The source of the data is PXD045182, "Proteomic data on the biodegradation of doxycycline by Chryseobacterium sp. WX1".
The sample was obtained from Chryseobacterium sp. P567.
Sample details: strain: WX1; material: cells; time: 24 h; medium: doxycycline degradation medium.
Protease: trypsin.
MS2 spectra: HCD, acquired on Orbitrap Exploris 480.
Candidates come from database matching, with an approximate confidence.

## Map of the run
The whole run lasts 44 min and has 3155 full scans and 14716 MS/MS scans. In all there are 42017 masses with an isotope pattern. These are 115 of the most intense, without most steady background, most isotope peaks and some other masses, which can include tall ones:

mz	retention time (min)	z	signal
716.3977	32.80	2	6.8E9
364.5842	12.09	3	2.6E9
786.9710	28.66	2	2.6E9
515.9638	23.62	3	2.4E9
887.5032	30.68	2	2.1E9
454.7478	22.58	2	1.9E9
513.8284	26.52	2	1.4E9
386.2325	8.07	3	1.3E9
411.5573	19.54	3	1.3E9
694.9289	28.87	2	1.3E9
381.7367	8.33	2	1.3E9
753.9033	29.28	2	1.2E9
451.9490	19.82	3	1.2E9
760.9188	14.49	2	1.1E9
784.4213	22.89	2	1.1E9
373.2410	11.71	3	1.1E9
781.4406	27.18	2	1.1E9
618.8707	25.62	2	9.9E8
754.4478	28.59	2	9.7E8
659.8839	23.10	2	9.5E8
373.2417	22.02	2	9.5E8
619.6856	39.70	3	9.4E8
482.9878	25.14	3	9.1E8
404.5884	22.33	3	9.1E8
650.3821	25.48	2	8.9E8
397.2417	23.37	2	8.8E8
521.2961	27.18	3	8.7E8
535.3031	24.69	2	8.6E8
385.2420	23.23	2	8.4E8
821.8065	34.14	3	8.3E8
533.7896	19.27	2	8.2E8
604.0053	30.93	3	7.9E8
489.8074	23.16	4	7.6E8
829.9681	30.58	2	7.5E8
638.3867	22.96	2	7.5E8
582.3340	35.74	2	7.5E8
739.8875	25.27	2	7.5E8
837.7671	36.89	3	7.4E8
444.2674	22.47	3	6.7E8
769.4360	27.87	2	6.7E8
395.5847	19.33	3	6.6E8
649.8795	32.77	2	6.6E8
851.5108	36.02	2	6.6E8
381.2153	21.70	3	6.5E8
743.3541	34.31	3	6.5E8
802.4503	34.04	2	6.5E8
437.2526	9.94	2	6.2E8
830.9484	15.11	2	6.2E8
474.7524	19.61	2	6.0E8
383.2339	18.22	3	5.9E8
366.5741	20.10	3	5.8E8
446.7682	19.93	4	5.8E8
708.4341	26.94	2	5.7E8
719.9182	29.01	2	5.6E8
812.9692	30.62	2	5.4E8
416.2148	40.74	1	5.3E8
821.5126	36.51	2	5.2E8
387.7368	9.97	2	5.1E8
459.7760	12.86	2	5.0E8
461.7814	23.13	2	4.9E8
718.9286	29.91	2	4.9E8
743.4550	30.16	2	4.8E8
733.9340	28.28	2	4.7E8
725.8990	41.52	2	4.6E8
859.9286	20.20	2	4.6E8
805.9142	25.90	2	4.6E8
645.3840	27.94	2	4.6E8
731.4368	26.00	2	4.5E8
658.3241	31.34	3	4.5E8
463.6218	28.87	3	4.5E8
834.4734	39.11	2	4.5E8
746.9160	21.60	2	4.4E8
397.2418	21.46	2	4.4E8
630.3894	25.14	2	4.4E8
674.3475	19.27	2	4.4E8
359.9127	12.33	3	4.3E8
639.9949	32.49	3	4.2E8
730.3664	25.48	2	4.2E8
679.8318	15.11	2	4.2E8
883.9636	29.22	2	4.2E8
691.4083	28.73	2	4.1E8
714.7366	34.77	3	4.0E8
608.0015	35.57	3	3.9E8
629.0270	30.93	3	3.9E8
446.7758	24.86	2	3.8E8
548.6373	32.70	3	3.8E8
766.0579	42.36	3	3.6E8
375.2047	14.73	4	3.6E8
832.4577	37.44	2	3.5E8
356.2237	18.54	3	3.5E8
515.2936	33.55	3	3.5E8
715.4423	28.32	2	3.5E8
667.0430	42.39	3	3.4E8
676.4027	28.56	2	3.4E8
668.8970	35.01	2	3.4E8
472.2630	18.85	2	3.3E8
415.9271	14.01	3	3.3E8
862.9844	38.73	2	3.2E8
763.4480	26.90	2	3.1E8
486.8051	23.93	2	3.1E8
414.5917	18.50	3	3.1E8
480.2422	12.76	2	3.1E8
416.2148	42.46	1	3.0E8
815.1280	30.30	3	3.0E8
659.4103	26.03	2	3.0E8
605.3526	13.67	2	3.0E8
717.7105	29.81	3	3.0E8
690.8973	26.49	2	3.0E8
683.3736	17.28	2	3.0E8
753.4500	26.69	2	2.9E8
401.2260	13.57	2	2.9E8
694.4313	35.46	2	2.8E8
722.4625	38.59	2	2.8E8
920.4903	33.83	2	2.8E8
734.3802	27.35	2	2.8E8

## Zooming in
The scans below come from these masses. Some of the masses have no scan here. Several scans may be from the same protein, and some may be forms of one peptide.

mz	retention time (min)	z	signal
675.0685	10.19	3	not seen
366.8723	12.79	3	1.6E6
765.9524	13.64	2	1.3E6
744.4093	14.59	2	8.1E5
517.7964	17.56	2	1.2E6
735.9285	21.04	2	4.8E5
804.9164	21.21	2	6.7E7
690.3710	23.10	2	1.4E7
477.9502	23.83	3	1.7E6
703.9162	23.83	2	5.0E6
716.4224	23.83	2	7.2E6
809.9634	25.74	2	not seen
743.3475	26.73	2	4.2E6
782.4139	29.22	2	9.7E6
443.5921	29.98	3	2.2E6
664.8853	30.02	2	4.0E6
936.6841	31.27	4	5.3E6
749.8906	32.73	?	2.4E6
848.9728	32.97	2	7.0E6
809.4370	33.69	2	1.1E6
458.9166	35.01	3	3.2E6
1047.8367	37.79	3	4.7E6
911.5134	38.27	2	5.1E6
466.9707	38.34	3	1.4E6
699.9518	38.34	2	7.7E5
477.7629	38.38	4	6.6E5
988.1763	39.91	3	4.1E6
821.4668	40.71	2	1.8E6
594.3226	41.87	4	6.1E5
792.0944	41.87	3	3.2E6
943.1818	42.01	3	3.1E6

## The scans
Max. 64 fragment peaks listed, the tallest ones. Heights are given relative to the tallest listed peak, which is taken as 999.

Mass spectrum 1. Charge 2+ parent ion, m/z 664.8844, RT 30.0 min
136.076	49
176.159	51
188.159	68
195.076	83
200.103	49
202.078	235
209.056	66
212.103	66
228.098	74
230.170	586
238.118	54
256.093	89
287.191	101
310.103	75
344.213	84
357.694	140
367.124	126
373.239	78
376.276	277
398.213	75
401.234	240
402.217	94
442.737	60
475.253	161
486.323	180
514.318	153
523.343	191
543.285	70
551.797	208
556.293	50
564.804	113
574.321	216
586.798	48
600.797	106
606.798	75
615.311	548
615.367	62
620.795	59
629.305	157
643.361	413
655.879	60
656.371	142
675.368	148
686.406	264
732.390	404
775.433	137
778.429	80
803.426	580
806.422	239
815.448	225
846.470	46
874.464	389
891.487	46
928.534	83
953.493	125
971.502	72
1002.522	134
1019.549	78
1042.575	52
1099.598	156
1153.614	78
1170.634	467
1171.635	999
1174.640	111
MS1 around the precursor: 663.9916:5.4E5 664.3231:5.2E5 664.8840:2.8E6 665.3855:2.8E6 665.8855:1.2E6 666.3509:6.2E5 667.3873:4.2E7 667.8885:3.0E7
What each peak is:
376.276: y1
523.343: y2
686.406: y3
815.448: y4
928.534: y5
1042.575: y6
287.191: b1
401.234: b2
514.318: b3
643.361: b4
806.422: b5
953.493: b6
373.239: a2
486.323: a3
615.367: a4
778.429: a5
655.879: precursor-H2O²⁺
656.371: precursor-NH3²⁺
136.076: immonium Y
230.170: intact tag
Assignment: (tmt)-GNIEYFK(tmt) (confident, 99%)
From: TonB-dependent receptor (EU348_17185, A0A411DR24, Chryseobacterium indologenes)

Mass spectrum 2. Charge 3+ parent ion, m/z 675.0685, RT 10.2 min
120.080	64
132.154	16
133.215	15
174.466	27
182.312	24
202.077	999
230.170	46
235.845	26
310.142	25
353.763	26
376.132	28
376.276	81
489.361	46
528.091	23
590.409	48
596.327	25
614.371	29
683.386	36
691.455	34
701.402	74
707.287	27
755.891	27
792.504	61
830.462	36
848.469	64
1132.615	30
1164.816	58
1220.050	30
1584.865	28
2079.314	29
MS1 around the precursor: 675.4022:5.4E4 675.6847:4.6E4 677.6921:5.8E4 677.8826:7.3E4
What each peak is:
376.276: y1
489.361: y2
590.409: y3
691.455: y4
792.504: y5
614.371: b4
701.402: b5
848.469: b6
1132.615: b9
683.386: b5-H2O
830.462: b6-H2O
120.080: immonium F
230.170: intact tag
Assignment: (tmt)-AALESFIGNVTTTLK(tmt) (confident, 99%)
From: HU family DNA-binding protein (EG352_10755, A0A1Z3W477, Chryseobacterium indologenes)

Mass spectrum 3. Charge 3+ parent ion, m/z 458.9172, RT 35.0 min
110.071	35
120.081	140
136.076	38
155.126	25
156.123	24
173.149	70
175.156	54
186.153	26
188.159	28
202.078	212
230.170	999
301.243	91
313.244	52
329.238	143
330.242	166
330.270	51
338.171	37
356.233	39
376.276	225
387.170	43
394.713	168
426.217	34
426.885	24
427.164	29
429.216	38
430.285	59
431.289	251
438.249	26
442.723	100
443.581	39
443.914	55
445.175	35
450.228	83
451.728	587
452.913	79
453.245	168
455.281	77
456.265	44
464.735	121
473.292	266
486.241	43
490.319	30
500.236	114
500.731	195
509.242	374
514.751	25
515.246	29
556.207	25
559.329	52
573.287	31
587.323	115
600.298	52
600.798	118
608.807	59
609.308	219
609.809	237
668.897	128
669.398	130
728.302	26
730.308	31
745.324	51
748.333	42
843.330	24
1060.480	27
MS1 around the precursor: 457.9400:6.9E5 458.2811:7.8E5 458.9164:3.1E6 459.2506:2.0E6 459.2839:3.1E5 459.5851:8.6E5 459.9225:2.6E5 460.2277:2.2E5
What each peak is: nothing assigned
Assignment: unknown

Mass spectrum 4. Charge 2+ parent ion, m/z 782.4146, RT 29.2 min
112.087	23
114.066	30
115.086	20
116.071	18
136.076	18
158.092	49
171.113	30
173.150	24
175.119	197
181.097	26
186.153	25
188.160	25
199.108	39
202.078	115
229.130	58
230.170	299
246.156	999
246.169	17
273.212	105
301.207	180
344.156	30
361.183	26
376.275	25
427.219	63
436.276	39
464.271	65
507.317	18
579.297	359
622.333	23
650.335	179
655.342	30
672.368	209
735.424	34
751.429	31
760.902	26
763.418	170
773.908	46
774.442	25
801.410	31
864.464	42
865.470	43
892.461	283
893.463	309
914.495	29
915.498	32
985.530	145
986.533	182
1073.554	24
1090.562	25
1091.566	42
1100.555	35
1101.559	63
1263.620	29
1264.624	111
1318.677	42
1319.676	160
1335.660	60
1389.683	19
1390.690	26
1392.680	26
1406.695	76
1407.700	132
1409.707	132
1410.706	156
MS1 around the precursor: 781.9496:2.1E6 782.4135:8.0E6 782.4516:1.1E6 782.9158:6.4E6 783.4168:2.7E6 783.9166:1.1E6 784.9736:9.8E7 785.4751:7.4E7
What each peak is:
175.119: y1
246.156: y2
361.183: y3
672.368: y6
801.410: y7
914.495: y8
985.530: y9
1100.555: y10
1263.620: y11
301.207: b1
464.271: b2
579.297: b3
650.335: b4
763.418: b5
892.461: b6
1090.562: b8
1318.677: b10
158.092: y1-NH3
229.130: y2-NH3
344.156: y3-NH3
655.342: y6-NH3
273.212: a1
436.276: a2
735.424: a5
864.464: a6
773.908: precursor-NH3²⁺
171.113: internal PT-CO
181.097: internal PT-H2O
199.108: internal PT
427.219: internal PTID
112.087: immonium R-NH3
136.076: immonium Y
230.170: intact tag
865.470: a6 iso1
893.463: b6 iso1
915.498: y8 iso1
Assignment: (tmt)-AYDALEPTIDAR (confident, 99%)
From: Superoxide dismutase (EU348_17635, A0A411DRE6, Chryseobacterium indologenes)

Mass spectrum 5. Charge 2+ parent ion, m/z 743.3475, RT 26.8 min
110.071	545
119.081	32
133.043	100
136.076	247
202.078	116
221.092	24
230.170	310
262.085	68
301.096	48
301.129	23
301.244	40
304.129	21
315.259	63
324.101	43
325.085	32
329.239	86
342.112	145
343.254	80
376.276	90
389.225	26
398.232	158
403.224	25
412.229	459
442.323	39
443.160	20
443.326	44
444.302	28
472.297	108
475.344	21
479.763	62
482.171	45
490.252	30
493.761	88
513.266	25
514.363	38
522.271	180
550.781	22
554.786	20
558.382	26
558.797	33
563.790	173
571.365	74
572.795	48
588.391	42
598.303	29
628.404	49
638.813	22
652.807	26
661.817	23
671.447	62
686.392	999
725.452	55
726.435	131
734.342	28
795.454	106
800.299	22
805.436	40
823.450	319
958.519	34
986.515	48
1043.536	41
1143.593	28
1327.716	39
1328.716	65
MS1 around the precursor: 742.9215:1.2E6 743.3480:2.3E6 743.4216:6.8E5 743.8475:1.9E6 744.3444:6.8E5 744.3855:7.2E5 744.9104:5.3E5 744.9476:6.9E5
What each peak is:
342.112: y2
443.160: y3
800.299: y6
343.254: b1
472.297: b2
571.365: b3
686.392: b4
823.450: b5
412.229: b5²⁺
986.515: b6
493.761: b6²⁺
1043.536: b7
522.271: b7²⁺
572.795: b8²⁺
652.807: b9²⁺
324.101: y2-H2O
482.171: y4-H2O
805.436: b5-H2O
403.224: b5-H2O²⁺
513.266: b7-H2O²⁺
563.790: b8-H2O²⁺
315.259: a1
444.302: a2
795.454: a5
958.519: a6
734.342: precursor-H2O²⁺
221.092: internal YG
262.085: internal TC(cam)
301.129: internal HY
110.071: immonium H
133.043: immonium C(cam)
136.076: immonium Y
230.170: intact tag
Assignment: (tmt)-IEVDHYGTC(cam)Y (confident, 99%)
From: M42 family peptidase (EU348_21195, A0A411DT69, Chryseobacterium indologenes)

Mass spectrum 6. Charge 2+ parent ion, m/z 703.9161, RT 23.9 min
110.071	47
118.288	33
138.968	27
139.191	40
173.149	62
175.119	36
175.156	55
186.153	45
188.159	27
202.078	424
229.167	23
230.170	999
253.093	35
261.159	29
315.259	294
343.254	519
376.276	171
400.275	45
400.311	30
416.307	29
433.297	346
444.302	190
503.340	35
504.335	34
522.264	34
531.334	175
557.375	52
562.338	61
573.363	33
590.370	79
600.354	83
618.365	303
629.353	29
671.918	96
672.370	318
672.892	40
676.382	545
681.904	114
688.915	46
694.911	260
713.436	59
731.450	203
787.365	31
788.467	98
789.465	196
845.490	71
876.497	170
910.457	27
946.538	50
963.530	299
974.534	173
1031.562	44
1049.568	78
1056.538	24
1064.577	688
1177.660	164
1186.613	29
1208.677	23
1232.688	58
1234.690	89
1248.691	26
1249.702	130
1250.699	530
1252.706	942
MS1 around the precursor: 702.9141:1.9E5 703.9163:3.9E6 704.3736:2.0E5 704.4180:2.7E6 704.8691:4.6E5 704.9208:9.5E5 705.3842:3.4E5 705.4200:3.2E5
What each peak is:
376.276: y1
433.297: y2
562.338: y3
676.382: y5
789.465: y6
876.497: y7
963.530: y8
1064.577: y9
343.254: b1
444.302: b2
531.334: b3
618.365: b4
731.450: b5
788.467: b6
845.490: b7
974.534: b8
1031.562: b9
600.354: b4-H2O
713.436: b5-H2O
315.259: a1
416.307: a2
503.340: a3
590.370: a4
946.538: a8
694.911: precursor-H2O²⁺
230.170: intact tag
Assignment: (tmt)-ITSSIGGEGK(tmt) (confident, 99%)
From: non-specific protein-tyrosine kinase (EU348_12755, A0A411DNQ4, Chryseobacterium indologenes)

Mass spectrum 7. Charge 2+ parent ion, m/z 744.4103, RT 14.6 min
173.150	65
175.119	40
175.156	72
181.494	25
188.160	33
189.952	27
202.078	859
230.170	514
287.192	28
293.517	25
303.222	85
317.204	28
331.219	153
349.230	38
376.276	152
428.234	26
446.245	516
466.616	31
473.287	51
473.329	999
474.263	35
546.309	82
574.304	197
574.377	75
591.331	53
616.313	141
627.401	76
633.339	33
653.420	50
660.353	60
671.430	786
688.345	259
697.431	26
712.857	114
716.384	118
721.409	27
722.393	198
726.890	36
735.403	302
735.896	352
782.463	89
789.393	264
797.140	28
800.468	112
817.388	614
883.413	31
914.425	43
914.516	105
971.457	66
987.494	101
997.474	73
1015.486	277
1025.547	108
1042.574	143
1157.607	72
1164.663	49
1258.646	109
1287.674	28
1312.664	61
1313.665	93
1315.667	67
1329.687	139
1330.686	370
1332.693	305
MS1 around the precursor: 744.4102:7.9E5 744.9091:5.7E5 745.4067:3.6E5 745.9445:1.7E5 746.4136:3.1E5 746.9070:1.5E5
What each peak is:
376.276: y1
473.329: y2
574.377: y3
671.430: y4
800.468: y5
914.516: y6
1042.574: y7
1157.607: y8
331.219: b1
446.245: b2
574.304: b3
688.345: b4
817.388: b5
1015.486: b7
653.420: y4-H2O
782.463: y5-H2O
1025.547: y7-NH3
428.234: b2-H2O
997.474: b7-H2O
303.222: a1
546.309: a3
660.353: a4
789.393: a5
987.494: a7
735.403: precursor-H2O²⁺
735.896: precursor-NH3²⁺
230.170: intact tag
Assignment: (tmt)-TN(deam)QNEPTPK(tmt) (confident, 99%)
From: M42 family peptidase (EU348_21195, A0A411DT69, Chryseobacterium indologenes)

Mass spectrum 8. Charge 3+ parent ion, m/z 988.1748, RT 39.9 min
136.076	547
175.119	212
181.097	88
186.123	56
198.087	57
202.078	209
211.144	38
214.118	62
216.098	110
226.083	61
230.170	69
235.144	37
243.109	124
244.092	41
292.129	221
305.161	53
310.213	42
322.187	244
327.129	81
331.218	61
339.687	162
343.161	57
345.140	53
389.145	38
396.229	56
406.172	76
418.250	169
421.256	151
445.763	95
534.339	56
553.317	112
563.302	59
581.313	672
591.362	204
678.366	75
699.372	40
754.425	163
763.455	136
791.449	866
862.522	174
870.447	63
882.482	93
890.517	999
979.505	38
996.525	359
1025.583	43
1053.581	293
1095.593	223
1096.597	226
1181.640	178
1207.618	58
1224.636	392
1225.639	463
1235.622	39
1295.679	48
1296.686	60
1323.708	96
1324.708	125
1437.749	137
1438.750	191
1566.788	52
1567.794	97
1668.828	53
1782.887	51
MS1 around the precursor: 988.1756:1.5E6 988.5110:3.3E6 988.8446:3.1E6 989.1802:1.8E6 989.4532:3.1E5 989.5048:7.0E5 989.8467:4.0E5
What each peak is:
175.119: y1
322.187: y2
421.256: y3
534.339: y4
591.362: y5
754.425: y6
882.482: y7
996.525: y8
1095.593: y9
1224.636: y10
1323.708: y11
1437.749: y12
1566.788: y13
331.218: b1
418.250: b2
581.313: b3
678.366: b4
791.449: b5
890.517: b6
1053.581: b7
1181.640: b8
1295.679: b9
305.161: y2-NH3
979.505: y8-NH3
1207.618: y10-NH3
563.302: b3-H2O
553.317: a3
763.455: a5
862.522: a6
1025.583: a7
186.123: internal NV-CO
198.087: internal NT-H2O
211.144: internal PL
214.118: internal NV
216.098: internal NT
226.083: internal EN-H2O
243.109: internal QN
244.092: internal EN
292.129: internal YQ
310.213: internal PLV
327.129: internal NTE-H2O
343.161: internal ENV
345.140: internal NTE
406.172: internal YQN
136.076: immonium Y
230.170: intact tag
1096.597: y9 iso1
1225.639: y10 iso1
1296.686: b9 iso1
1324.708: y11 iso1
1438.750: y12 iso1
1567.794: y13 iso1
Assignment: (tmt)-TSYPLVYQNTENVEVNQYGLVFR (confident, 99%)
From: M20/M25/M40 family metallo-hydrolase (EU348_15165, A0A411DQ07, Chryseobacterium indologenes)

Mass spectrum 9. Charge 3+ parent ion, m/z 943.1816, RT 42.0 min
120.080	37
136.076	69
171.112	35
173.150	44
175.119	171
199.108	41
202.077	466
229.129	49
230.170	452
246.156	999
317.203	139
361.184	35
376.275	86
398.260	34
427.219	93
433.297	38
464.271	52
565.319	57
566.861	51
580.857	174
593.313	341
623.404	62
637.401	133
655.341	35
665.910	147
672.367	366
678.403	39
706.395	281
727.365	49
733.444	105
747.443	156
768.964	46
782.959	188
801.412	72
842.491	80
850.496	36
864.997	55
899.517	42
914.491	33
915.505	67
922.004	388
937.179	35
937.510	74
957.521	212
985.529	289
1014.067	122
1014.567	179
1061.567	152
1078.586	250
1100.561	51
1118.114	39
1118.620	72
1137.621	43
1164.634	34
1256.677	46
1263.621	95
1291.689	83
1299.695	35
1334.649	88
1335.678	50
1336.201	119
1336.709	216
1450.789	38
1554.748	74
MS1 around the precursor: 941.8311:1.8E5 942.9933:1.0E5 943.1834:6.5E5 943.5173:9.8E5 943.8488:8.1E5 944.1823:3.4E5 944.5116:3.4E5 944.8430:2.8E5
Compared with scan 4, the neutral mass is about 1263.71 Da heavier. Recurring here: scan 4's y2, y3, y6, y7, y8, y9, y10 and y11.
What each peak is:
175.119: y1
246.156: y2
361.184: y3
672.367: y6
801.412: y7
914.491: y8
985.529: y9
1100.561: y10
1263.621: y11
1334.649: y12
1554.748: y14
1061.567: y17²⁺
1118.114: y18²⁺
317.203: b1
464.271: b2
593.313: b3
706.395: b4
580.857: b6²⁺
637.401: b7²⁺
665.910: b8²⁺
747.443: b9²⁺
782.959: b10²⁺
922.004: b12²⁺
957.521: b13²⁺
1014.067: b14²⁺
1078.586: b15²⁺
1291.689: b19²⁺
229.129: y2-NH3
655.341: y6-NH3
565.319: a3
678.403: a4
937.179: precursor-H2O³⁺
937.510: precursor-NH3³⁺
171.112: internal LG
199.108: internal PT
427.219: internal PTID
120.080: immonium F
136.076: immonium Y
230.170: intact tag
1014.567: b14²⁺ iso1
1118.620: y18²⁺ iso1
Assignment: (tmt)-SFELPK(tmt)LGYAYDALEPTIDAR (confident, 99%)
From: Superoxide dismutase (EU348_17635, A0A411DRE6, Chryseobacterium indologenes)

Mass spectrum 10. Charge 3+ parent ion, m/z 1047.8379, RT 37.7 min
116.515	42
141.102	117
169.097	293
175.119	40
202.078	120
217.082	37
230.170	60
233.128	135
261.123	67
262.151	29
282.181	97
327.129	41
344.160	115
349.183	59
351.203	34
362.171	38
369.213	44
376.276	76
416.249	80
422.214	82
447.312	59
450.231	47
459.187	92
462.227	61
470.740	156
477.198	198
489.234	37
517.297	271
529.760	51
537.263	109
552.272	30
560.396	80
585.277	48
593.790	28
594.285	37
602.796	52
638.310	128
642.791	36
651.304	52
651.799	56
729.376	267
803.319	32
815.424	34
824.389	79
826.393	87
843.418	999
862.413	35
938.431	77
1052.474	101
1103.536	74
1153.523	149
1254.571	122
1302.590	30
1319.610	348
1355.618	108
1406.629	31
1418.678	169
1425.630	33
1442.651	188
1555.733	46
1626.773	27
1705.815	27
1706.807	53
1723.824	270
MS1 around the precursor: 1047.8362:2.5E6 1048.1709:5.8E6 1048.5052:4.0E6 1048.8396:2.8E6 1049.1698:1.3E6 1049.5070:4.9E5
What each peak is:
175.119: y1
262.151: y2
349.183: y3
450.231: y4
537.263: y5
638.310: y6
824.389: y7
938.431: y8
1052.474: y9
1153.523: y10
1254.571: y11
1355.618: y12
1442.651: y13
1555.733: y14
1626.773: y15
1723.824: y16
862.413: y16²⁺
416.249: b1
517.297: b2
729.376: b4
843.418: b5
1103.536: b7
1319.610: b9
1418.678: b10
1425.630: y13-NH3
1705.815: y16-H2O
1706.807: y16-NH3
826.393: b5-NH3
1302.590: b9-NH3
815.424: a5
141.102: internal PA-CO
169.097: internal PA
217.082: internal TD
233.128: internal PY-CO
261.123: internal PY
282.181: internal PAL
327.129: internal PDN
344.160: internal PYT-H2O
362.171: internal PYT
369.213: internal PALS
477.198: internal PYTD
230.170: intact tag
Assignment: (tmt)-WTPDNPYTDVPALSTTTNNWTSTSSR (confident, 99%)
From: TonB-dependent receptor (EU348_17185, A0A411DR24, Chryseobacterium indologenes)

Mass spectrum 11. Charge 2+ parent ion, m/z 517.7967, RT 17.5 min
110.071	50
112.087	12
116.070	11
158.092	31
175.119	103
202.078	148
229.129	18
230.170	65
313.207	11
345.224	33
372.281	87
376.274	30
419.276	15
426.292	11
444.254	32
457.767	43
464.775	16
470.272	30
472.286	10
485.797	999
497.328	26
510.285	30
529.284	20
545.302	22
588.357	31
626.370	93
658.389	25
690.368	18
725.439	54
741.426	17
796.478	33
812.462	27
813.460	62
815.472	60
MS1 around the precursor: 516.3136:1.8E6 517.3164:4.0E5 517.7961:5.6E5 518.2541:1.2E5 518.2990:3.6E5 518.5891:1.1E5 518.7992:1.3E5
What each peak is:
175.119: y1
345.224: y3
545.302: y5
658.389: y6
690.368: b4
158.092: y1-NH3
229.129: y2-NH3
426.292: b2-CH4SO
497.328: b3-CH4SO
626.370: b4-CH4SO
725.439: b5-CH4SO
796.478: b6-CH4SO
485.797: precursor-CH4SO²⁺
112.087: immonium R-NH3
230.170: intact tag
Assignment: (tmt)-M(ox)IAEVAR (likely, 80%)
From: M42 family peptidase (EU348_21195, A0A411DT69, Chryseobacterium indologenes), if the peptide is right

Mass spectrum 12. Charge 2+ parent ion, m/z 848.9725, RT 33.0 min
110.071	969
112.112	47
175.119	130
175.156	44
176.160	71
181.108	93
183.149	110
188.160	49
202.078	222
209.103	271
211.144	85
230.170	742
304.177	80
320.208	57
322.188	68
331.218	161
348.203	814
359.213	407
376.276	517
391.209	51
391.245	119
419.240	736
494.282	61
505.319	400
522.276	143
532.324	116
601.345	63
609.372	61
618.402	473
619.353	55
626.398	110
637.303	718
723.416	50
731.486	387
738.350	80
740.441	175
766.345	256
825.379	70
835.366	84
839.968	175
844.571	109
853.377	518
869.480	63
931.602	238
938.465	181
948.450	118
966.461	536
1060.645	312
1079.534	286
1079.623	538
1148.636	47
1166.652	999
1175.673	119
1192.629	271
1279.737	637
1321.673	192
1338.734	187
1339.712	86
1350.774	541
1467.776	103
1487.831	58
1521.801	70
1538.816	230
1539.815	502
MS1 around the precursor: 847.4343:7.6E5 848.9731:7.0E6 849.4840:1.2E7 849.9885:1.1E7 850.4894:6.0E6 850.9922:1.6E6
What each peak is:
376.276: y1
505.319: y2
618.402: y3
731.486: y4
844.571: y5
931.602: y6
1060.645: y7
1175.673: y8
1338.734: y9
359.213: b1
522.276: b2
637.303: b3
766.345: b4
853.377: b5
966.461: b6
1192.629: b8
1321.673: b9
835.366: b5-H2O
948.450: b6-H2O
331.218: a1
494.282: a2
738.350: a4
825.379: a5
938.465: a6
839.968: precursor-H2O²⁺
230.170: intact tag
Assignment: (tmt)-EYDESIIIEK(tmt) (confident, 99%)
From: Uncharacterized protein (EU348_10980, A0A411DMV0, Chryseobacterium indologenes)

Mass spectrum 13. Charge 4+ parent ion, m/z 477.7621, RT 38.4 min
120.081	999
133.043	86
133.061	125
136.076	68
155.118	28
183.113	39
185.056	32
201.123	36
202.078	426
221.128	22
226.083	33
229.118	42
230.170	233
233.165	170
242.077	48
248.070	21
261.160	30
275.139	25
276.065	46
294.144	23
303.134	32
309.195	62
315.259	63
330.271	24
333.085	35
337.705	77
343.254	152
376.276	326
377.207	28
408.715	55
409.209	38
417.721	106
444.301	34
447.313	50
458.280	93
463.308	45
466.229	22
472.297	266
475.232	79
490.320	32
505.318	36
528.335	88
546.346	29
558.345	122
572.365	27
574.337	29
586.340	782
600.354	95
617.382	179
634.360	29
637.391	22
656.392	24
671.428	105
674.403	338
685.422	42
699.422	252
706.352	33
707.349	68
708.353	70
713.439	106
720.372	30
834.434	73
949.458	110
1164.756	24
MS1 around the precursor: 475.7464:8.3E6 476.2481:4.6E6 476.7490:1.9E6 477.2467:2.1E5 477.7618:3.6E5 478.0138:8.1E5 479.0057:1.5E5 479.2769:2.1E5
What each peak is:
376.276: y1
463.308: y2
546.346: y3
617.382: y4
309.195: y4²⁺
674.403: y5
337.705: y5²⁺
834.434: y6
417.721: y6²⁺
949.458: y7
475.232: y7²⁺
343.254: b1
472.297: b2
586.340: b3
699.422: b4
528.335: y3-H2O
600.354: y4-NH3
656.392: y5-H2O
408.715: y6-H2O²⁺
409.209: y6-NH3²⁺
466.229: y7-H2O²⁺
315.259: a1
444.301: a2
558.345: a3
671.428: a4
201.123: internal ID-CO
229.118: internal ID
233.165: internal IF-CO
248.070: internal DC(cam)-CO
261.160: internal IF
276.065: internal DC(cam)
333.085: internal DC(cam)G
120.081: immonium F
133.043: immonium C(cam)
230.170: intact tag
Assignment: (tmt)-IENIFIDC(cam)GAT(-h2o)SK(tmt) (probable, 90%)
From: M42 family peptidase (EU348_21195, A0A411DT69, Chryseobacterium indologenes)

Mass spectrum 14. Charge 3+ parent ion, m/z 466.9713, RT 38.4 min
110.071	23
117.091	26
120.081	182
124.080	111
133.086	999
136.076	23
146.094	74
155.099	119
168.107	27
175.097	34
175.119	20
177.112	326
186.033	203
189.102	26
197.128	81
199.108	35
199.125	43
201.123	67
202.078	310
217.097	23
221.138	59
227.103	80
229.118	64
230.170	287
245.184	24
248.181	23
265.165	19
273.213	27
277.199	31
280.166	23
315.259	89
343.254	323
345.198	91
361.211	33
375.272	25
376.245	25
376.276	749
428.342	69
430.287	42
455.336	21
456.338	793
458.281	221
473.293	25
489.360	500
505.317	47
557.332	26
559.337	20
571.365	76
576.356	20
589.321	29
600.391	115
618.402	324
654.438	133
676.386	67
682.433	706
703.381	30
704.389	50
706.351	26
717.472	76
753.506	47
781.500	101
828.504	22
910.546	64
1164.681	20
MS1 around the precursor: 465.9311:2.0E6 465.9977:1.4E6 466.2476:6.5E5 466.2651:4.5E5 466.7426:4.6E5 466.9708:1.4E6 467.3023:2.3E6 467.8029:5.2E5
What each peak is:
376.276: y1
489.360: y2
245.184: y2²⁺
618.402: y3
717.472: y4
343.254: b1
456.338: b2
682.433: b4
781.500: b5
910.546: b6
600.391: y3-H2O
828.504: y5-H2O
315.259: a1
428.342: a2
654.438: a4
753.506: a5
199.108: internal PE-CO
201.123: internal EV-CO
227.103: internal PE
229.118: internal EV
230.170: intact tag
Assignment: (tmt)-LIPEVELK(tmt) (confident, 99%)
From: Uncharacterized protein (EU348_10980, A0A411DMV0, Chryseobacterium indologenes)

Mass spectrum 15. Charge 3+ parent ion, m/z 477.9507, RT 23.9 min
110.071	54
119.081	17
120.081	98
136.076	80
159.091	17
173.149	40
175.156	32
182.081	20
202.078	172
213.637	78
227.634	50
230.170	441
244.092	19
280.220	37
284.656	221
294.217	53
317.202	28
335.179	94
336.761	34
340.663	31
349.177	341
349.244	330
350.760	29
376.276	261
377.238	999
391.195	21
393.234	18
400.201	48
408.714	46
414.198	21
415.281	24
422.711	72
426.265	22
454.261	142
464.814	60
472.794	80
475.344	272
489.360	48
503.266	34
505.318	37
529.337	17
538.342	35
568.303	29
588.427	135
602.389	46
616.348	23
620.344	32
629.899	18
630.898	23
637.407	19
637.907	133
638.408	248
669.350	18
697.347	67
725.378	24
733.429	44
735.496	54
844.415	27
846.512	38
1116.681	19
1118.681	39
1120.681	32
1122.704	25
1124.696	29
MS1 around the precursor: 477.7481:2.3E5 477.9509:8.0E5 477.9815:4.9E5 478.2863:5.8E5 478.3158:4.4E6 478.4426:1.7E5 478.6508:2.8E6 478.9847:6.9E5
What each peak is:
376.276: y1
475.344: y2
588.427: y3
735.496: y4
317.202: b1
454.261: b2
227.634: b2²⁺
568.303: b3
284.656: b3²⁺
697.347: b4
349.177: b4²⁺
844.415: b5
422.711: b5²⁺
340.663: b4-NH3²⁺
414.198: b5-NH3²⁺
426.265: a2
669.350: a4
110.071: immonium H
120.081: immonium F
230.170: intact tag
Assignment: (tmt)-SHNEFLVK(tmt) (confident, 99%)
From: non-specific protein-tyrosine kinase (EU348_12755, A0A411DNQ4, Chryseobacterium indologenes)

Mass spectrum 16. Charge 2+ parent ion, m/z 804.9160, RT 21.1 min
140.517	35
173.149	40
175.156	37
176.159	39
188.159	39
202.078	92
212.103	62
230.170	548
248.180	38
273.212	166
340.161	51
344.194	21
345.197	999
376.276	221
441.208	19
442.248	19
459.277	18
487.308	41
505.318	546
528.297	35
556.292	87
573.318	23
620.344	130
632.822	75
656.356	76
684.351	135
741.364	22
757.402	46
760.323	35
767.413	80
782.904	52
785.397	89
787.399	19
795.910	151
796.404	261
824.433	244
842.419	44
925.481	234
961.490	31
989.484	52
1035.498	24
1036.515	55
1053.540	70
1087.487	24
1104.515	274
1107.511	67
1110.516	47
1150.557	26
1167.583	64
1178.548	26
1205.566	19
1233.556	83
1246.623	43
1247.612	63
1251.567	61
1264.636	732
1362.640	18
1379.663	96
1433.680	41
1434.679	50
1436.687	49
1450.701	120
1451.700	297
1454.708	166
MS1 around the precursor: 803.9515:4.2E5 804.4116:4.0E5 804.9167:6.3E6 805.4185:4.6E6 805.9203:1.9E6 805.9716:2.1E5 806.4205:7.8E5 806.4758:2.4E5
What each peak is:
376.276: y1
505.318: y2
620.344: y3
767.413: y4
824.433: y5
925.481: y6
1053.540: y7
1167.583: y8
1264.636: y9
632.822: y9²⁺
345.197: b1
442.248: b2
556.292: b3
684.351: b4
785.397: b5
842.419: b6
989.484: b7
1104.515: b8
1233.556: b9
487.308: y2-H2O
1036.515: y7-NH3
1150.557: y8-NH3
1246.623: y9-H2O
1247.612: y9-NH3
1087.487: b8-NH3
528.297: a3
656.356: a4
757.402: a5
961.490: a7
1205.566: a9
795.910: precursor-H2O²⁺
796.404: precursor-NH3²⁺
212.103: internal PN
340.161: internal PNQ
441.208: internal PNQT
230.170: intact tag
Assignment: (tmt)-DPNQTGFDEK(tmt) (confident, 99%)
From: Peptidase M61 (EU348_15740, A0A411DQB2, Chryseobacterium indologenes)

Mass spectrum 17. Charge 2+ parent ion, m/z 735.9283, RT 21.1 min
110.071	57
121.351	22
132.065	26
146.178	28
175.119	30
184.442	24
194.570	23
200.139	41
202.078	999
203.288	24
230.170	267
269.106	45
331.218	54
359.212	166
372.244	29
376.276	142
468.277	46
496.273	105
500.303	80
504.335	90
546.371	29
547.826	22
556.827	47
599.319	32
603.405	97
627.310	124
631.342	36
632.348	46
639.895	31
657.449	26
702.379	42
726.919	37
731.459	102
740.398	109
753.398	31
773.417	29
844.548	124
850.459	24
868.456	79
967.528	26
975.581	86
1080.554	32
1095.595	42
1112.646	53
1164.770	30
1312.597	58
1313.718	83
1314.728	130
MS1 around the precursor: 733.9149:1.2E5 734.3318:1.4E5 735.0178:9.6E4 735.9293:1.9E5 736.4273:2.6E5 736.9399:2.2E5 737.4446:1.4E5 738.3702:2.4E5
What each peak is:
376.276: y1
504.335: y2
603.405: y3
731.459: y4
844.548: y5
975.581: y6
1112.646: y7
556.827: y7²⁺
359.212: b1
496.273: b2
627.310: b3
740.398: b4
868.456: b5
967.528: b6
1095.595: b7
331.218: a1
468.277: a2
599.319: a3
726.919: precursor-H2O²⁺
269.106: internal HM
110.071: immonium H
230.170: intact tag
Assignment: (tmt)-EHMIQVQK(tmt) (confident, 99%)
From: Alpha/beta hydrolase (EG352_21805, A0AAD0YW53, Chryseobacterium indologenes)

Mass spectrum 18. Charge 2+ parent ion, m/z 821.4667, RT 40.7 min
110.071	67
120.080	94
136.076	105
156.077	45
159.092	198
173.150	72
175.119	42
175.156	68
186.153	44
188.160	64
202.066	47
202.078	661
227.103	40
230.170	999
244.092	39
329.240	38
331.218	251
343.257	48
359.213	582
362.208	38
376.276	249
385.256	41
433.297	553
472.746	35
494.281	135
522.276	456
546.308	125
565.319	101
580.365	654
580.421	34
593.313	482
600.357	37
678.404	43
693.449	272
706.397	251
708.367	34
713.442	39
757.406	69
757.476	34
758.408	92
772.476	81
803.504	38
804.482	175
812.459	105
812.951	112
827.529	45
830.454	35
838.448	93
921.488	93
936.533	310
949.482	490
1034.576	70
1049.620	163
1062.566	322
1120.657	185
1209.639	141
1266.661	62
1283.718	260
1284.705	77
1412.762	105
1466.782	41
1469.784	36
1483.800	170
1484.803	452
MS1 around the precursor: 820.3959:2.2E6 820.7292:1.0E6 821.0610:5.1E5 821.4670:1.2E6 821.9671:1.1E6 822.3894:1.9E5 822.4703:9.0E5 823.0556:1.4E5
What each peak is:
376.276: y1
433.297: y2
580.365: y3
693.449: y4
936.533: y6
1049.620: y7
1120.657: y8
1283.718: y9
359.213: b1
522.276: b2
593.313: b3
706.397: b4
949.482: b6
1062.566: b7
1209.639: b8
1266.661: b9
804.482: y5-NH3
331.218: a1
494.281: a2
565.319: a3
678.404: a4
921.488: a6
1034.576: a7
812.459: precursor-H2O²⁺
812.951: precursor-NH3²⁺
244.092: internal DQ
120.080: immonium F
136.076: immonium Y
230.170: intact tag
Assignment: (tmt)-EYALDQIFGK(tmt) (confident, 99%)
From: VWFA domain-containing protein (EU348_07430, A0A411DKX5, Chryseobacterium indologenes)

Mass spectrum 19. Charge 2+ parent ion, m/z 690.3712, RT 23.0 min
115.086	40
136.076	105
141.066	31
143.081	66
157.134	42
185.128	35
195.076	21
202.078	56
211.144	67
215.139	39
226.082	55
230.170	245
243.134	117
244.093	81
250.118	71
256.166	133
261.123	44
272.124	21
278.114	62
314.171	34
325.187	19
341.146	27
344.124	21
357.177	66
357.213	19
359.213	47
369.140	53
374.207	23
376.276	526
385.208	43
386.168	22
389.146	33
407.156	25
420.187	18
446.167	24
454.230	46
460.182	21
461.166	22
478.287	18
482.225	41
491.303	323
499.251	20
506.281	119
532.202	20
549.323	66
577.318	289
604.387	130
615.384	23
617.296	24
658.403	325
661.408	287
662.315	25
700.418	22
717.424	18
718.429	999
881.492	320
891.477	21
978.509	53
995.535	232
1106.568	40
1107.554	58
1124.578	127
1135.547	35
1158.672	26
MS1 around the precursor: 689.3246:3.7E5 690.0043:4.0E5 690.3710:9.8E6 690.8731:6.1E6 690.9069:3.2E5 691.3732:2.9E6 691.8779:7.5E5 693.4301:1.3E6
What each peak is:
376.276: y1
491.303: y2
604.387: y3
661.408: y4
718.429: y5
881.492: y6
995.535: y7
1124.578: y8
143.081: b2
256.166: b3
385.208: b4
499.251: b5
662.315: b6
700.418: y5-H2O
978.509: y7-NH3
1106.568: y8-H2O
1107.554: y8-NH3
482.225: b5-NH3
115.086: a2
357.213: a4
157.134: internal AI-CO
185.128: internal AI
215.139: internal IE-CO
226.082: internal EN-H2O
243.134: internal IE
244.093: internal EN
250.118: internal NY-CO
278.114: internal NY
314.171: internal AIE
357.177: internal IEN
389.146: internal ENY-H2O
407.156: internal ENY
136.076: immonium Y
230.170: intact tag
Assignment: AAIENYGGLDK(tmt) (confident, 99%)
From: Superoxide dismutase (EU348_17635, A0A411DRE6, Chryseobacterium indologenes)

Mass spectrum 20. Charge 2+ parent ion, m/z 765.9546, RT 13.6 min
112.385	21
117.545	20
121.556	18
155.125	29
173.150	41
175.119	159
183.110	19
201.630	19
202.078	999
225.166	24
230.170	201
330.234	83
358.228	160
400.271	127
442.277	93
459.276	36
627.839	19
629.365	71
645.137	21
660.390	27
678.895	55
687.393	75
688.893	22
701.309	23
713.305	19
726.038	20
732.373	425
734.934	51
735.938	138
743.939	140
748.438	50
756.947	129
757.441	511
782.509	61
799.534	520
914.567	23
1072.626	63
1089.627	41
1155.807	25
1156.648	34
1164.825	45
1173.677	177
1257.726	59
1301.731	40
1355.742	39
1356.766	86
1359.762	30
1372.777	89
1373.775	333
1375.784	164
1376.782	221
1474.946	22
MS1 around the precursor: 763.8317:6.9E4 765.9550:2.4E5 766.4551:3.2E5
What each peak is:
175.119: y1
442.277: y4
799.534: y5
400.271: y5²⁺
914.567: y6
1072.626: y8
1173.677: y9
358.228: b1
459.276: b2
732.373: b5
1089.627: b6
1257.726: b8
629.365: b8²⁺
678.895: b9²⁺
782.509: y5-NH3
1156.648: y9-NH3
330.234: a1
756.947: precursor-H2O²⁺
757.441: precursor-NH3²⁺
230.170: intact tag
Assignment: (tmt)-QTGTDK(tmt)PAVR (confident, 99%)
From: Superoxide dismutase (EU348_17635, A0A411DRE6, Chryseobacterium indologenes)

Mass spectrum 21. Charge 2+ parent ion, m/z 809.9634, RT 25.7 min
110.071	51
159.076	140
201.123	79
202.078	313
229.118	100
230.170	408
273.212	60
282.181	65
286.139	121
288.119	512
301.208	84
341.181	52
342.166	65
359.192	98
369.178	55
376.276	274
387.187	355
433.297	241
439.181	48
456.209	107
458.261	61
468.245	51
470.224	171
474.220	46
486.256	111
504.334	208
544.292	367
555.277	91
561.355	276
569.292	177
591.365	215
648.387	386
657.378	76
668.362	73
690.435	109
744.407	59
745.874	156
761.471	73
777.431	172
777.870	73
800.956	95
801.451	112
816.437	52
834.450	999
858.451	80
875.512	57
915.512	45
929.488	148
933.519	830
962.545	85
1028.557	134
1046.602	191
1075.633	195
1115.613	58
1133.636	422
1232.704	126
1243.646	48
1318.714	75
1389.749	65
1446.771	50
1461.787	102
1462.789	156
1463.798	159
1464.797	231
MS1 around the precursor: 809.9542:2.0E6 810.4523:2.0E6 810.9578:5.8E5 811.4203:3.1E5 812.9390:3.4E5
What each peak is:
376.276: y1
504.334: y3
591.365: y4
690.435: y5
761.471: y6
875.512: y7
962.545: y8
1075.633: y9
1318.714: y12
301.208: b1
544.292: b4
657.378: b5
744.407: b6
858.451: b7
929.488: b8
1028.557: b9
1243.646: b12
273.212: a1
800.956: precursor-H2O²⁺
801.451: precursor-NH3²⁺
387.187: internal ADLS
230.170: intact tag
Assignment: (tmt)-AGADLSNAVSGAK(tmt) (confident, 98%)
From: HU family DNA-binding protein (EG352_10755, A0A1Z3W477, Chryseobacterium indologenes)

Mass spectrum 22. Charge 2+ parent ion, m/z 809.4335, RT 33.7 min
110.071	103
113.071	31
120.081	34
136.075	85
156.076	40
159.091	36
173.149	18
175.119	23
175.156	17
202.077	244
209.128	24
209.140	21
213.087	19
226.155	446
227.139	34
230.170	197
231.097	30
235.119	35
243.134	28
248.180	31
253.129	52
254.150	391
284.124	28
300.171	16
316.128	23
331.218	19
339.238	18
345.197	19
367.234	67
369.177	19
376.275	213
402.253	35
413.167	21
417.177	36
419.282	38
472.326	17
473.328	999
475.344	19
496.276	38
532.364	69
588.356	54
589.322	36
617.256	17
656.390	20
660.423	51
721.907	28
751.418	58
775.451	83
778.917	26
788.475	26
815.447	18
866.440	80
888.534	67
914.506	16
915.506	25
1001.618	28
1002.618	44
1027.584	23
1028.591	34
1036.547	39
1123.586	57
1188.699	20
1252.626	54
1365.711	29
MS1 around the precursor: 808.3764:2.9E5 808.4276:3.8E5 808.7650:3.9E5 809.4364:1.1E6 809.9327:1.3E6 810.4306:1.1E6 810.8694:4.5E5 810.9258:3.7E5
What each peak is:
376.275: y1
475.344: y2
532.364: y3
660.423: y4
775.451: y5
888.534: y6
1001.618: y7
617.256: b5
284.124: b3-H2O
413.167: b4-H2O
159.091: immonium W
230.170: intact tag
Assignment: EATEWLIDQGVK(tmt) (likely, 80%)
From: Cyclase family protein (EU348_04620, A0A411DJM9, Chryseobacterium indologenes), if the peptide is right

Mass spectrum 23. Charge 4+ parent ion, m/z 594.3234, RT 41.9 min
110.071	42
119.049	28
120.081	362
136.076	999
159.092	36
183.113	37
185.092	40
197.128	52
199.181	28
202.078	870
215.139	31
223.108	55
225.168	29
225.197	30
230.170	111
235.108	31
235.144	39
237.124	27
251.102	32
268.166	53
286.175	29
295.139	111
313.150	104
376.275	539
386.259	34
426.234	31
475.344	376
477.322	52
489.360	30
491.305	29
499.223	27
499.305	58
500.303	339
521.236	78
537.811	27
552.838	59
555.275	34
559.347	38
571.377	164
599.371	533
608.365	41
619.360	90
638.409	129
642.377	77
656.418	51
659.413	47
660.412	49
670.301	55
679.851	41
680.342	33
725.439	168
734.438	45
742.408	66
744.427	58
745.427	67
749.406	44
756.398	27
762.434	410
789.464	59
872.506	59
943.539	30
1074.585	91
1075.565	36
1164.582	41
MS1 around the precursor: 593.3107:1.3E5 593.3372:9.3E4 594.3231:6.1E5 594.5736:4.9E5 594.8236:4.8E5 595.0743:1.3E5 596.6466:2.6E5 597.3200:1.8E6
What each peak is:
376.275: y1
475.344: y2
638.409: y3
725.439: y4
872.506: y5
943.539: y6
386.259: b2
500.303: b3
599.371: b4
762.434: b5
1074.585: b8
744.427: b5-H2O
571.377: a4
734.438: a5
185.092: internal PS
223.108: internal SY-CO
235.108: internal FS
251.102: internal SY
295.139: internal PSQ-H2O
313.150: internal PSQ
426.234: internal PSQI
555.275: internal PSQIE
670.301: internal PSQIED
120.081: immonium F
136.076: immonium Y
230.170: intact tag
Assignment: (tmt)-GVNVYPSQIEDAFSYVK(tmt) (confident, 99%)
From: Phenylacetate-coenzyme A ligase (EU348_20010, A0A411DSI5, Chryseobacterium indologenes)

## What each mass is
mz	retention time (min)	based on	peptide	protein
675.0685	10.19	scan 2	(tmt)-AALESFIGNVTTTLK(tmt)	HU family DNA-binding protein (A0A1Z3W477)
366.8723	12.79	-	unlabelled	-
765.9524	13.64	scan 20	(tmt)-QTGTDK(tmt)PAVR	Superoxide dismutase (A0A411DRE6)
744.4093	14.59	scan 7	(tmt)-TN(deam)QNEPTPK(tmt)	M42 family peptidase (A0A411DT69)
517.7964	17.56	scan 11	(tmt)-M(ox)IAEVAR (uncertain)	M42 family peptidase (A0A411DT69), if the peptide is right
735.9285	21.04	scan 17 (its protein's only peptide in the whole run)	(tmt)-EHMIQVQK(tmt)	Alpha/beta hydrolase (A0AAD0YW53) (rests on one peptide)
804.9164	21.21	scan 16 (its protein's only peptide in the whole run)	(tmt)-DPNQTGFDEK(tmt)	Peptidase M61 (A0A411DQB2) (rests on one peptide)
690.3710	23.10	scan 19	AAIENYGGLDK(tmt)	Superoxide dismutase (A0A411DRE6)
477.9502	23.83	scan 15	(tmt)-SHNEFLVK(tmt)	non-specific protein-tyrosine kinase (A0A411DNQ4)
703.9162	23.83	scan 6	(tmt)-ITSSIGGEGK(tmt)	non-specific protein-tyrosine kinase (A0A411DNQ4)
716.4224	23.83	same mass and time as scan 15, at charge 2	(tmt)-SHNEFLVK(tmt)	non-specific protein-tyrosine kinase (A0A411DNQ4)
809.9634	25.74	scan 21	(tmt)-AGADLSNAVSGAK(tmt)	HU family DNA-binding protein (A0A1Z3W477)
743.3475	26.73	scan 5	(tmt)-IEVDHYGTC(cam)Y	M42 family peptidase (A0A411DT69)
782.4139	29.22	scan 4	(tmt)-AYDALEPTIDAR	Superoxide dismutase (A0A411DRE6)
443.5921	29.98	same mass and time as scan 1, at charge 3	(tmt)-GNIEYFK(tmt)	TonB-dependent receptor (A0A411DR24)
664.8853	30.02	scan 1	(tmt)-GNIEYFK(tmt)	TonB-dependent receptor (A0A411DR24)
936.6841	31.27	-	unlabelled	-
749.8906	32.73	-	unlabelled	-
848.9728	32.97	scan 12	(tmt)-EYDESIIIEK(tmt)	Uncharacterized protein (A0A411DMV0)
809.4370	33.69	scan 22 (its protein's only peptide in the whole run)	EATEWLIDQGVK(tmt) (uncertain)	Cyclase family protein (A0A411DJM9), if the peptide is right (rests on one peptide)
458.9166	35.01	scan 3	unlabelled	-
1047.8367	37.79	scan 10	(tmt)-WTPDNPYTDVPALSTTTNNWTSTSSR	TonB-dependent receptor (A0A411DR24)
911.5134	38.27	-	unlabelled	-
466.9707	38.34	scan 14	(tmt)-LIPEVELK(tmt)	Uncharacterized protein (A0A411DMV0)
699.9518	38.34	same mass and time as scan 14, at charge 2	(tmt)-LIPEVELK(tmt)	Uncharacterized protein (A0A411DMV0)
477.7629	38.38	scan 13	(tmt)-IENIFIDC(cam)GAT(-h2o)SK(tmt)	M42 family peptidase (A0A411DT69)
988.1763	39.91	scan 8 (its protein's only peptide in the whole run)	(tmt)-TSYPLVYQNTENVEVNQYGLVFR	M20/M25/M40 family metallo-hydrolase (A0A411DQ07) (rests on one peptide)
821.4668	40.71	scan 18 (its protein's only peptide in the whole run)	(tmt)-EYALDQIFGK(tmt)	VWFA domain-containing protein (A0A411DKX5) (rests on one peptide)
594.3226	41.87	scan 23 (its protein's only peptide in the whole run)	(tmt)-GVNVYPSQIEDAFSYVK(tmt)	Phenylacetate-coenzyme A ligase (A0A411DSI5) (rests on one peptide)
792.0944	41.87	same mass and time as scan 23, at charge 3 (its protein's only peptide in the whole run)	(tmt)-GVNVYPSQIEDAFSYVK(tmt)	Phenylacetate-coenzyme A ligase (A0A411DSI5) (rests on one peptide)
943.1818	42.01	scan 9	(tmt)-SFELPK(tmt)LGYAYDALEPTIDAR	Superoxide dismutase (A0A411DRE6)

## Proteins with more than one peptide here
- Scans 1 and 10: 2 peptides of TonB-dependent receptor (EU348_17185, A0A411DR24, Chryseobacterium indologenes). These scans cover residues 677-683 and 874-899 of its 977 residues.
- Scans 2 and 21: 2 peptides of HU family DNA-binding protein (EG352_10755, A0A1Z3W477, Chryseobacterium indologenes). These scans cover residues 23-37 and 82-94 of its 96 residues.
- Scans 4, 9, 19 and 20: 4 peptides of Superoxide dismutase (EU348_17635, A0A411DRE6, Chryseobacterium indologenes). These scans cover residues 2-22, 58-67 and 97-107 of its 198 residues.
- Scans 5, 7 and 13: 3 peptides of M42 family peptidase (EU348_21195, A0A411DT69, Chryseobacterium indologenes). These scans cover residues 42-51 and 124-145 of its 357 residues. Scan 11 may belong here too.
- Scans 6 and 15: 2 peptides of non-specific protein-tyrosine kinase (EU348_12755, A0A411DNQ4, Chryseobacterium indologenes). These scans cover residues 111-118 and 619-628 of its 834 residues.
- Scans 12 and 14: 2 peptides of Uncharacterized protein (EU348_10980, A0A411DMV0, Chryseobacterium indologenes). These scans cover residues 51-60 and 340-347 of its 514 residues.